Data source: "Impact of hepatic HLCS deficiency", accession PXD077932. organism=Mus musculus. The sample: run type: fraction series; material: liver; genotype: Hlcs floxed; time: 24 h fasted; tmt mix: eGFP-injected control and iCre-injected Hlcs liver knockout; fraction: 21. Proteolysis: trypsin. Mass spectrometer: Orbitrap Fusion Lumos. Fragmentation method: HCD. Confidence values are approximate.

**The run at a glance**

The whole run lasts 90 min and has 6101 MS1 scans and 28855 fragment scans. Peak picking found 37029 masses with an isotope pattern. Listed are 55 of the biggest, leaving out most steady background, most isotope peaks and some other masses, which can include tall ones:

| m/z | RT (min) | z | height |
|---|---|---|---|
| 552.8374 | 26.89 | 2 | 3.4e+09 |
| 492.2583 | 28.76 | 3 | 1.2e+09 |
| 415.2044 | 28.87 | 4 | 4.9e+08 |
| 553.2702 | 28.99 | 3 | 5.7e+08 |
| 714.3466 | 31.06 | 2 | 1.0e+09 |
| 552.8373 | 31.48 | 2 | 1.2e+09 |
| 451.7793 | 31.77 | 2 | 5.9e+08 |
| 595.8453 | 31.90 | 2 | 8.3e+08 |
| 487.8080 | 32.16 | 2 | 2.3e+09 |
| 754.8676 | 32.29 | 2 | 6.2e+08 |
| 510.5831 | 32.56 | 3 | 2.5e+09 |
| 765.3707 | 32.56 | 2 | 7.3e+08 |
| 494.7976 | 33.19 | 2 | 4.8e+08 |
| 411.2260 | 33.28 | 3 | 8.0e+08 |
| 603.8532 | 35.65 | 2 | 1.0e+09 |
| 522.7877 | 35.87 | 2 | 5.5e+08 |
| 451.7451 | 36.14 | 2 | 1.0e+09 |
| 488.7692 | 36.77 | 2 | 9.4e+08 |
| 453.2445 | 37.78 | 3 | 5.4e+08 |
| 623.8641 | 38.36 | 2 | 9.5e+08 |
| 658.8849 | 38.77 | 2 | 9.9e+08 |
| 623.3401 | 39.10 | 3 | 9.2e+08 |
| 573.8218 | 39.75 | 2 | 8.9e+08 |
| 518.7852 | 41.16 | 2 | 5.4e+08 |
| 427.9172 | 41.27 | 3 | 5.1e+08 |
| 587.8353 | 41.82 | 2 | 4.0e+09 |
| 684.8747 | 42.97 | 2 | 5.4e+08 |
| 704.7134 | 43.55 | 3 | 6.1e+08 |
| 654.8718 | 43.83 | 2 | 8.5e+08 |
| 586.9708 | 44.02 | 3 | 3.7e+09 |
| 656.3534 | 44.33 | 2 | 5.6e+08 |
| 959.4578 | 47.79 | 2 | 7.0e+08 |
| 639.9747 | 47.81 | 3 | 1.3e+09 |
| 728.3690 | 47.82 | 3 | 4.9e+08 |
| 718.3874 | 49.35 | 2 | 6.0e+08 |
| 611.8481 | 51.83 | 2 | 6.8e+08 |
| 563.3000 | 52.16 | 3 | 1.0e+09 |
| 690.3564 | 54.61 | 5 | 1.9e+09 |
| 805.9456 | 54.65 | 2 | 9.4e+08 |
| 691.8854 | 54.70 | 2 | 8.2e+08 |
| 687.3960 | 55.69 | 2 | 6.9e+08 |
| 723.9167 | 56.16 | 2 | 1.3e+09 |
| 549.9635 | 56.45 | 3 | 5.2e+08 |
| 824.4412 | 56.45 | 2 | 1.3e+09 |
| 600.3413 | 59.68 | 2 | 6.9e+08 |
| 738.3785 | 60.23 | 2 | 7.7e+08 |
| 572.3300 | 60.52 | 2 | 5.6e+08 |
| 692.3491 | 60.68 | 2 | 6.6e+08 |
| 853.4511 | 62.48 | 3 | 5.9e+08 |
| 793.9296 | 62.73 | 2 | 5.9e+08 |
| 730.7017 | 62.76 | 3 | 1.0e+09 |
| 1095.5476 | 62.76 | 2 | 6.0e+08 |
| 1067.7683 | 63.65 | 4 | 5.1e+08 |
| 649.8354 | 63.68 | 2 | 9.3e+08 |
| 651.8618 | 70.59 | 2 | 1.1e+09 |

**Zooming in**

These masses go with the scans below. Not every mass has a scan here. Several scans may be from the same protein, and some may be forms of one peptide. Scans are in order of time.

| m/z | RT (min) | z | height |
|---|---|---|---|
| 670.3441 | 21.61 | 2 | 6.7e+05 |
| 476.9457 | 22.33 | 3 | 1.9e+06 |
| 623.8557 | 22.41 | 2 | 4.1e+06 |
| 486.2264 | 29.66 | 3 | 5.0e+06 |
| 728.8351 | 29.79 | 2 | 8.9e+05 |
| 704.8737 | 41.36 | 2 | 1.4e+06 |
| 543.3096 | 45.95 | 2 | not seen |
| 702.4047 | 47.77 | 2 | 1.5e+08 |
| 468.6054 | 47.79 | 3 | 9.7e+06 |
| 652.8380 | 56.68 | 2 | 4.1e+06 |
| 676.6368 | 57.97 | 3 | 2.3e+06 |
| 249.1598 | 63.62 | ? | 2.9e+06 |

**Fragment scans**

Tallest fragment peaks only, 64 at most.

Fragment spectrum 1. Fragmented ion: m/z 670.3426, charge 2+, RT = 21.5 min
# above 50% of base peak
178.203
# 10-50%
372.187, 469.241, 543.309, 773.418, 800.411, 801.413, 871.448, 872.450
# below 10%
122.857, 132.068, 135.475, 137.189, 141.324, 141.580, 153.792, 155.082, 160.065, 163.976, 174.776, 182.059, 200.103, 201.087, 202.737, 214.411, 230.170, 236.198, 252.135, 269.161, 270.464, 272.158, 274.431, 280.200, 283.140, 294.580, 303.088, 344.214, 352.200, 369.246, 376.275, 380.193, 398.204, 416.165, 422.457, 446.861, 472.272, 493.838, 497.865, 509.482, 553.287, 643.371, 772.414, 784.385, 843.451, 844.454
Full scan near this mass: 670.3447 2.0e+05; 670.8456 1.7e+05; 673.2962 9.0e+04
Peaks accounted for:
- 372.187: y4
- 469.241: y5
- 344.214: b1
- 472.272: b2
- 543.309: b3
- 800.411: b5
- 871.448: b6
- 200.103: y2-H2O
- 201.087: y2-NH3
- 772.414: a5
- 843.451: a6
- 252.135: internal PPG
- 283.140: internal PGQ
- 380.193: internal PPGQ
- 230.170: tag ion
- 872.450: b6 isotope
Best hit: [TMT6plex]-NQAQEAPPGQA (confident)

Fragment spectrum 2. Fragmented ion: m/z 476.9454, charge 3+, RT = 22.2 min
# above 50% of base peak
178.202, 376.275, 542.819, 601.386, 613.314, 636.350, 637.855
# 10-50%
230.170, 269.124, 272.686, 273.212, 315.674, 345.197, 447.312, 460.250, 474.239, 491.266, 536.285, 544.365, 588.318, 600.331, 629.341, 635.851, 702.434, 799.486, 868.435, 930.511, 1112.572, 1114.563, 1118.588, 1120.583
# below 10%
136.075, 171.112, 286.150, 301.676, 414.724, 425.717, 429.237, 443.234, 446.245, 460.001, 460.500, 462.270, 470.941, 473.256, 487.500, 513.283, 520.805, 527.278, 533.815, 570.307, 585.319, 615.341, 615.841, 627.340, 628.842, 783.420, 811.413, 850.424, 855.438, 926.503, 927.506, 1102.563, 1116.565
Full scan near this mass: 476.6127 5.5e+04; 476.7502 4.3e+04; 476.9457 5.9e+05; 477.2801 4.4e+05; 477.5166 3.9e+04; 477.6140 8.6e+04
Peaks accounted for:
- 376.275: y1
- 447.312: y2
- 544.365: y3
- 272.686: y3++
- 601.386: y4
- 702.434: y5
- 799.486: y6
- 542.819: y8++
- 345.197: b1
- 474.239: b2
- 315.674: b3++
- 414.724: b5++
- 443.234: b6++
- 527.278: b8++
- 533.815: y8-H2O++
- 613.314: b3-NH3
- 811.413: b5-NH3
- 868.435: b6-NH3
- 446.245: a2
- 470.941: prec-H2O+++
- 286.150: internal ER
- 230.170: tag ion
Best hit: [TMT6plex]-DERPTGPAK[TMT6plex] (confident)

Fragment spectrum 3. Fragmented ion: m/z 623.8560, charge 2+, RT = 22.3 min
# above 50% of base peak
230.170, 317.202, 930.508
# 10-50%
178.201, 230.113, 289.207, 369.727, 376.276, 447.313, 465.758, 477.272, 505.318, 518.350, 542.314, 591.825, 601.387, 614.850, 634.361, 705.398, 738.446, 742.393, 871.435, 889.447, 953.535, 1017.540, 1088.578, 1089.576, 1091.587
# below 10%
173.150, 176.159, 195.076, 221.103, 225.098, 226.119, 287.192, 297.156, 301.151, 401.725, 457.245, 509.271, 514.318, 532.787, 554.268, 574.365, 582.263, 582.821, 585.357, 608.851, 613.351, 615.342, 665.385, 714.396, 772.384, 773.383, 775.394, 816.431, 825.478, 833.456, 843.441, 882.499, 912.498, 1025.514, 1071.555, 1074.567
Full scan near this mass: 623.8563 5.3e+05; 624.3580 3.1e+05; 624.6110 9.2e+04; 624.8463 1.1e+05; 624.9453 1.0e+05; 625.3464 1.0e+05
Peaks accounted for:
- 376.276: y1
- 505.318: y2
- 634.361: y3
- 705.398: y4
- 833.456: y5
- 930.508: y6
- 465.758: y6++
- 317.202: b1
- 542.314: b3
- 613.351: b4
- 742.393: b5
- 871.435: b6
- 816.431: y5-NH3
- 912.498: y6-H2O
- 457.245: y6-NH3++
- 289.207: a1
- 514.318: a3
- 585.357: a4
- 714.396: a5
- 843.441: a6
- 614.850: prec-H2O++
- 615.342: prec-NH3++
- 297.156: internal PQA
- 230.170: tag ion
Best hit: [TMT6plex]-SPQAEEK[TMT6plex] (confident)

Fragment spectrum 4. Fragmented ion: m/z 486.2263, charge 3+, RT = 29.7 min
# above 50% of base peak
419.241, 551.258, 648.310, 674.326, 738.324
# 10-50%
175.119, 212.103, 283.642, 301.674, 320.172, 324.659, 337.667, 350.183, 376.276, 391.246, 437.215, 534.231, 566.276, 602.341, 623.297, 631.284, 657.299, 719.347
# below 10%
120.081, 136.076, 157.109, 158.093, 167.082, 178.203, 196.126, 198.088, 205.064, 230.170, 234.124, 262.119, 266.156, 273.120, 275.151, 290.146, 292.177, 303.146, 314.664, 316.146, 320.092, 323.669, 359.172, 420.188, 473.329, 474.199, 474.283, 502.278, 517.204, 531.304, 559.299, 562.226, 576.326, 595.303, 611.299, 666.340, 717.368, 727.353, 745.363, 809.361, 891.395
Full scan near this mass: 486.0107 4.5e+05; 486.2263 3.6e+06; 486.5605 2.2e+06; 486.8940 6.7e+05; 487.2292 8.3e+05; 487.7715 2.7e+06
Peaks accounted for:
- 175.119: y1
- 290.146: y2
- 437.215: y3
- 551.258: y4
- 648.310: y5
- 324.659: y5++
- 719.347: y6
- 891.395: y8
- 320.172: b2
- 419.241: b3
- 566.276: b4
- 283.642: b4++
- 623.297: b5
- 738.324: b6
- 809.361: b7
- 157.109: y1-H2O
- 158.093: y1-NH3
- 273.120: y2-NH3
- 420.188: y3-NH3
- 534.231: y4-NH3
- 631.284: y5-NH3
- 316.146: y5-NH3++
- 303.146: b2-NH3
- 502.278: b4-CH4SO
- 559.299: b5-CH4SO
- 674.326: b6-CH4SO
- 745.363: b7-CH4SO
- 292.177: a2
- 391.246: a3
- 595.303: a5
- 205.064: internal M[Oxidation]G
- 212.103: internal PN
- 234.124: internal NF-CO
- 262.119: internal NF
- 320.092: internal M[Oxidation]GD
- 359.172: internal PNF
- 474.199: internal PNFD
- 120.081: Imm-F
- 136.076: Imm-Y
Best hit: RYVM[Oxidation]GDAPNFDR (confident)

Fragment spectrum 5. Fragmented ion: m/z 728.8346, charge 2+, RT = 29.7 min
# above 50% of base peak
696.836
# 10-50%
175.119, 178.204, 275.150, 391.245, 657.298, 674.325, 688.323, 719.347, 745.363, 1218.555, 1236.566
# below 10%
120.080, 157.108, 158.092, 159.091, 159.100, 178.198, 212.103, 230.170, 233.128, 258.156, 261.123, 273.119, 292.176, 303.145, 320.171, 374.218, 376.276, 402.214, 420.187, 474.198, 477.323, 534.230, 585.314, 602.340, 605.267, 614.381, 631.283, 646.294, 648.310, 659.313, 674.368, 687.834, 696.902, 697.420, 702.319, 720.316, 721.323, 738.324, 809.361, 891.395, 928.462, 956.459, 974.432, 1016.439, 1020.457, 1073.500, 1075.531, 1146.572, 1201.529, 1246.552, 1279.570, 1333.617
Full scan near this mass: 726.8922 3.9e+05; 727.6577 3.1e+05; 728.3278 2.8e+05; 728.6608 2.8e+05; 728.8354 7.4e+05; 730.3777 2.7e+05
Same neutral mass as scan 4, at another charge and at about the same time. Recurring here: scan 4's b2, b6, b7, y1, y5, y6 and y8.
Peaks accounted for:
- 175.119: y1
- 648.310: y5
- 719.347: y6
- 891.395: y8
- 320.171: b2
- 738.324: b6
- 809.361: b7
- 1020.457: b9
- 157.108: y1-H2O
- 158.092: y1-NH3
- 273.119: y2-NH3
- 420.187: y3-NH3
- 534.230: y4-NH3
- 631.283: y5-NH3
- 702.319: y6-NH3
- 974.432: y9-CH4SO
- 1073.500: y10-CH4SO
- 1236.566: y11-CH4SO
- 303.145: b2-NH3
- 402.214: b3-NH3
- 674.325: b6-CH4SO
- 745.363: b7-CH4SO
- 956.459: b9-CH4SO
- 1218.555: b11-CH4SO
- 292.176: a2
- 391.245: a3
- 696.836: prec-CH4SO++
- 720.316: prec-NH3++
- 474.198: internal PNFD
- 120.080: Imm-F
Best hit: RYVM[Oxidation]GDAPNFDR (confident)

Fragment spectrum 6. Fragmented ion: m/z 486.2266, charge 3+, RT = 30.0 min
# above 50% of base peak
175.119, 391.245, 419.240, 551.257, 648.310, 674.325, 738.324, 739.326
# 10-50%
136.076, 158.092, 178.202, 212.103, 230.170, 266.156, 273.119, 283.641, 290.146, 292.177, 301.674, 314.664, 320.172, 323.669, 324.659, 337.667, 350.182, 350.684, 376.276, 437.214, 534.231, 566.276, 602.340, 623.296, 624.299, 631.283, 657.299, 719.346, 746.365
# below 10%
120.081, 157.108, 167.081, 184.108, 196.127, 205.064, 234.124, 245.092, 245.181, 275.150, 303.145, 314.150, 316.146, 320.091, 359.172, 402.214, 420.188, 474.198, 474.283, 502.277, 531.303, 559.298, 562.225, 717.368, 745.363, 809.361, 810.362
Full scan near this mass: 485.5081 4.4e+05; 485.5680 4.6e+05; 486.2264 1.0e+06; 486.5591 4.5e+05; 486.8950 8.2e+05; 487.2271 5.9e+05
Same precursor as scan 4 and at about the same time. Recurring here: that scan's b7, y1, y2, y3, y4, y5, y5++ and y6.
Peaks accounted for:
- 175.119: y1
- 290.146: y2
- 437.214: y3
- 551.257: y4
- 648.310: y5
- 324.659: y5++
- 719.346: y6
- 320.172: b2
- 419.240: b3
- 566.276: b4
- 283.641: b4++
- 623.296: b5
- 738.324: b6
- 809.361: b7
- 157.108: y1-H2O
- 158.092: y1-NH3
- 273.119: y2-NH3
- 420.188: y3-NH3
- 534.231: y4-NH3
- 631.283: y5-NH3
- 316.146: y5-NH3++
- 303.145: b2-NH3
- 402.214: b3-NH3
- 502.277: b4-CH4SO
- 559.298: b5-CH4SO
- 674.325: b6-CH4SO
- 745.363: b7-CH4SO
- 292.177: a2
- 391.245: a3
- 184.108: internal PN-CO
- 205.064: internal M[Oxidation]G
- 212.103: internal PN
- 320.091: internal M[Oxidation]GD
- 359.172: internal PNF
- 474.198: internal PNFD
- 120.081: Imm-F
- 136.076: Imm-Y
Best hit: RYVM[Oxidation]GDAPNFDR (confident)

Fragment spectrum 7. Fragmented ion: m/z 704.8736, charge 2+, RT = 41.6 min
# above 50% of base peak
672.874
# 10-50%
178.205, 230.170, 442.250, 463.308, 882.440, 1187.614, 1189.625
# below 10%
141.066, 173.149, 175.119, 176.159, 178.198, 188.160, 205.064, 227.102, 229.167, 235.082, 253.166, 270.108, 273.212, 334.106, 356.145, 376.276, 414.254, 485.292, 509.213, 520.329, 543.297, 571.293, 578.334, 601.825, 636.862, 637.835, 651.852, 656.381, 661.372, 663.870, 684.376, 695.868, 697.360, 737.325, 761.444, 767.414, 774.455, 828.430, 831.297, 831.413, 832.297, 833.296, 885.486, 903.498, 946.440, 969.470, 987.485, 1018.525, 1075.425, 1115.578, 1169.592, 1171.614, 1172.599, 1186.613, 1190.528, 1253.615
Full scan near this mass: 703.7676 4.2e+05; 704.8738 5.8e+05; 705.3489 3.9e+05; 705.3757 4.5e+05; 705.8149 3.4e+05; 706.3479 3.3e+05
Peaks accounted for:
- 376.276: y1
- 463.308: y2
- 578.334: y3
- 442.250: b2
- 571.293: b3
- 684.376: b4
- 831.413: b5
- 946.440: b6
- 661.372: y4-CH4SO
- 774.455: y5-CH4SO
- 903.498: y6-CH4SO
- 1018.525: y7-CH4SO
- 767.414: b5-CH4SO
- 882.440: b6-CH4SO
- 969.470: b7-CH4SO
- 414.254: a2
- 543.297: a3
- 656.381: a4
- 672.874: prec-CH4SO++
- 695.868: prec-H2O++
- 230.170: tag ion
Best hit: [TMT6plex]-PDELM[Oxidation]DSK[TMT6plex] (probable); else [TMT6plex]-PEDLM[Oxidation]DSK[TMT6plex] (unlikely)
Different peptides fit this precursor.

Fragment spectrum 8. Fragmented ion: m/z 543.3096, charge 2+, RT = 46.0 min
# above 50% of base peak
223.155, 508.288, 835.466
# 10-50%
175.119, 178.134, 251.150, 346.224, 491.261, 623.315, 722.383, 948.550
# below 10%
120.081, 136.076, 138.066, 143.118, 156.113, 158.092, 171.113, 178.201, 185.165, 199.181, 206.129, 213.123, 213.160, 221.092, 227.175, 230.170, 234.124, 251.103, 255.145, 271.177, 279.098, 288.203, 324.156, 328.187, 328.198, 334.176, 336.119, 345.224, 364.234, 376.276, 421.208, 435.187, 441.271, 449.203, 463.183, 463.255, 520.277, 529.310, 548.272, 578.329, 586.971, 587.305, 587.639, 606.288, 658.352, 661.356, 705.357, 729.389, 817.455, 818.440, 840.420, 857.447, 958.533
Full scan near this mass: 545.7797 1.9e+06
Peaks accounted for:
- 175.119: y1
- 288.203: y2
- 345.224: y3
- 508.288: y4
- 623.315: y5
- 722.383: y6
- 835.466: y7
- 948.550: y8
- 251.150: b2
- 364.234: b3
- 578.329: b5
- 158.092: y1-NH3
- 271.177: y2-NH3
- 328.198: y3-NH3
- 491.261: y4-NH3
- 606.288: y5-NH3
- 705.357: y6-NH3
- 817.455: y7-H2O
- 818.440: y7-NH3
- 346.224: b3-H2O
- 223.155: a2
- 143.118: internal GL-CO
- 171.113: internal GL
- 185.165: internal LV-CO
- 199.181: internal IL-CO
- 213.160: internal LV
- 221.092: internal YG
- 227.175: internal IL
- 251.103: internal DY-CO
- 279.098: internal DY
- 328.187: internal LVD
- 334.176: internal YGL
- 336.119: internal DYG
- 435.187: internal VDYG
- 441.271: internal ILVD
- 449.203: internal DYGL
- 136.076: Imm-Y
Best hit: HILVDYGLR (confident)

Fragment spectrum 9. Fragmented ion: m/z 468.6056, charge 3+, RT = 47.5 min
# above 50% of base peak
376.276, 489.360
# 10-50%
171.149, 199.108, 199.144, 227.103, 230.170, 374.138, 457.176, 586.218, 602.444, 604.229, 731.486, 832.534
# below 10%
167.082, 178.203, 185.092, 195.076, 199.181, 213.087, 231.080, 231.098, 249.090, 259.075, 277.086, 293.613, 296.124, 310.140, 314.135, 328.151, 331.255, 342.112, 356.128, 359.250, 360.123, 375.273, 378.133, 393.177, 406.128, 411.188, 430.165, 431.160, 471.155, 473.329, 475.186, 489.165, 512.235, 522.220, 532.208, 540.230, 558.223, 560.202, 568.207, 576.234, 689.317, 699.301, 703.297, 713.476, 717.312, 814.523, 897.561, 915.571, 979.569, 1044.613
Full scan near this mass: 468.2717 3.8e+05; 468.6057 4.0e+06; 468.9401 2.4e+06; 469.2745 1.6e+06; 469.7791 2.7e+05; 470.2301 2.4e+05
Peaks accounted for:
- 376.276: y1
- 489.360: y2
- 602.444: y3
- 731.486: y4
- 832.534: y5
- 979.569: y6
- 199.144: b2
- 359.250: y1-NH3
- 713.476: y4-H2O
- 814.523: y5-H2O
- 915.571: y6-CH4SO
- 1044.613: y7-CH4SO
- 171.149: a2
- 199.108: internal PE-CO
- 213.087: internal TE-H2O
- 227.103: internal PE
- 231.080: internal M[Oxidation]T-H2O
- 231.098: internal TE
- 249.090: internal M[Oxidation]T
- 259.075: internal EM[Oxidation]-H2O
- 277.086: internal EM[Oxidation]
- 356.128: internal PEM[Oxidation]-H2O
- 360.123: internal EM[Oxidation]T-H2O
- 374.138: internal PEM[Oxidation]
- 378.133: internal EM[Oxidation]T
- 475.186: internal PEM[Oxidation]T
- 604.229: internal PEM[Oxidation]TE
- 717.312: internal PEM[Oxidation]TEI
- 230.170: tag ion
Best hit: VVPEM[Oxidation]TEILK[TMT6plex] (probable)

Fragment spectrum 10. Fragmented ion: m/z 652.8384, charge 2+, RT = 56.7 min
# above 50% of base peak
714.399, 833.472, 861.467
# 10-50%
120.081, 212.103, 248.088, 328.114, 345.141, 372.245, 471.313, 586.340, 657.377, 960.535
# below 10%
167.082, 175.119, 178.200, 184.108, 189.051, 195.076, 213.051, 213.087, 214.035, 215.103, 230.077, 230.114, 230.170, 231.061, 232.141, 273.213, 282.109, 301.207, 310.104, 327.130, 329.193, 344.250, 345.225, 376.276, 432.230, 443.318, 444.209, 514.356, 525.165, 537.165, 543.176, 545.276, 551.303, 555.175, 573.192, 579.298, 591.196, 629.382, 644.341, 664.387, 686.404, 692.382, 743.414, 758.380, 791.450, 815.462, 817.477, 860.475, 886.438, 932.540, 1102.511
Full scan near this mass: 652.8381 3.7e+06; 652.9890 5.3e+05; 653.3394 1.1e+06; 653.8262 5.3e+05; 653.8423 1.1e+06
Peaks accounted for:
- 248.088: y2
- 345.141: y3
- 444.209: y4
- 301.207: b1
- 372.245: b2
- 471.313: b3
- 586.340: b4
- 657.377: b5
- 714.399: b6
- 861.467: b7
- 960.535: b8
- 230.077: y2-H2O
- 231.061: y2-NH3
- 327.130: y3-H2O
- 328.114: y3-NH3
- 273.213: a1
- 344.250: a2
- 443.318: a3
- 629.382: a5
- 686.404: a6
- 833.472: a7
- 932.540: a8
- 184.108: internal PN-CO
- 212.103: internal PN
- 215.103: internal VD
- 120.081: Imm-F
- 230.170: tag ion
Best hit: [TMT6plex]-AAVDAGFVPND (confident)

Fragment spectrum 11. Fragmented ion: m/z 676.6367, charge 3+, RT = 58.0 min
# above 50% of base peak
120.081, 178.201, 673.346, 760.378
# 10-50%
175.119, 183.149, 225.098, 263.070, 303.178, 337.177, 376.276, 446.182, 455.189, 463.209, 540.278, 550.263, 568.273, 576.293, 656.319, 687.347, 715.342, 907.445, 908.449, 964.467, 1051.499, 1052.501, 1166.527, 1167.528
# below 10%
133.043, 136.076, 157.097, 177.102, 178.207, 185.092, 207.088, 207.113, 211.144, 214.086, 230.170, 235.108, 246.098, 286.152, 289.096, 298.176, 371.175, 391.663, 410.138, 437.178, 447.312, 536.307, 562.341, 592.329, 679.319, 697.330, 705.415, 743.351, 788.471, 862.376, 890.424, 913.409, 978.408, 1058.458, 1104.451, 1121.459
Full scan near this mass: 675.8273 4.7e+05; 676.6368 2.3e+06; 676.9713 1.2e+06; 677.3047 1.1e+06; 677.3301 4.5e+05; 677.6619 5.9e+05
Peaks accounted for:
- 175.119: y1
- 303.178: y2
- 463.209: y3
- 576.293: y4
- 673.346: y5
- 337.177: y5++
- 760.378: y6
- 907.445: y7
- 964.467: y8
- 1051.499: y9
- 1166.527: y10
- 225.098: b2
- 455.189: b4
- 568.273: b5
- 715.342: b6
- 862.376: b7
- 1121.459: b10
- 286.152: y2-NH3
- 446.182: y3-NH3
- 656.319: y5-NH3
- 743.351: y6-NH3
- 890.424: y7-NH3
- 207.088: b2-H2O
- 437.178: b4-H2O
- 550.263: b5-H2O
- 697.330: b6-H2O
- 913.409: b8-CH4SO
- 540.278: a5
- 687.347: a6
- 157.097: internal SP-CO
- 183.149: internal PL-CO
- 185.092: internal SP
- 207.113: internal FS-CO
- 211.144: internal PL
- 235.108: internal FS
- 263.070: internal M[Oxidation]D
- 289.096: internal C[Carbamidomethyl]Q
- 298.176: internal SPL
- 371.175: internal PLC[Carbamidomethyl]
- 410.138: internal FM[Oxidation]D
- 120.081: Imm-F
- 133.043: Imm-C(cam)
- 1052.501: y9 isotope
- 1167.528: y10 isotope
Best hit: HSTELFM[Oxidation]DSGFSPLC[Carbamidomethyl]QR (confident)

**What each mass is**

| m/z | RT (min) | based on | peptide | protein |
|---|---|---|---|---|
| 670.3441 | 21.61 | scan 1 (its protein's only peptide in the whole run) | [TMT6plex]-NQAQEAPPGQA | Dpp3 (rests on one peptide) |
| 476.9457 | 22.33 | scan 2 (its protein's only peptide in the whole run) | [TMT6plex]-DERPTGPAK[TMT6plex] | Dcaf5 (rests on one peptide) |
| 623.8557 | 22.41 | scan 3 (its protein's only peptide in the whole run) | [TMT6plex]-SPQAEEK[TMT6plex] | Dnajb4 (rests on one peptide) |
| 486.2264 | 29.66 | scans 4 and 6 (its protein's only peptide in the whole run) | RYVM[Oxidation]GDAPNFDR | Gstm3 (rests on one peptide) |
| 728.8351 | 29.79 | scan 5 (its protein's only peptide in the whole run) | RYVM[Oxidation]GDAPNFDR | Gstm3 (rests on one peptide) |
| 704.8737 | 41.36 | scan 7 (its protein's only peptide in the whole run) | [TMT6plex]-PDELM[Oxidation]DSK[TMT6plex] | Vapa (rests on one peptide) |
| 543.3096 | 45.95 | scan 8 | HILVDYGLR | Acacb |
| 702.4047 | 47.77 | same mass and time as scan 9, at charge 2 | VVPEM[Oxidation]TEILK[TMT6plex] | Etfa |
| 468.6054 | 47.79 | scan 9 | VVPEM[Oxidation]TEILK[TMT6plex] | Etfa |
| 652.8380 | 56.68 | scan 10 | [TMT6plex]-AAVDAGFVPND | Etfa |
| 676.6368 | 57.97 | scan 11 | HSTELFM[Oxidation]DSGFSPLC[Carbamidomethyl]QR | Acacb |
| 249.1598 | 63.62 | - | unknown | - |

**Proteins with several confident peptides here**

- Scans 8 and 11: 2 peptides of Acetyl-CoA carboxylase 2 (Acacb, E9Q4Z2). These scans cover residues 1339-1355 and 1441-1449 of its 2448 residues.
- Scans 9 and 10: 2 peptides of Electron transfer flavoprotein subunit alpha, mitochondrial (Etfa, Q99LC5). These scans cover residues 250-260 and 322-331 of its 333 residues.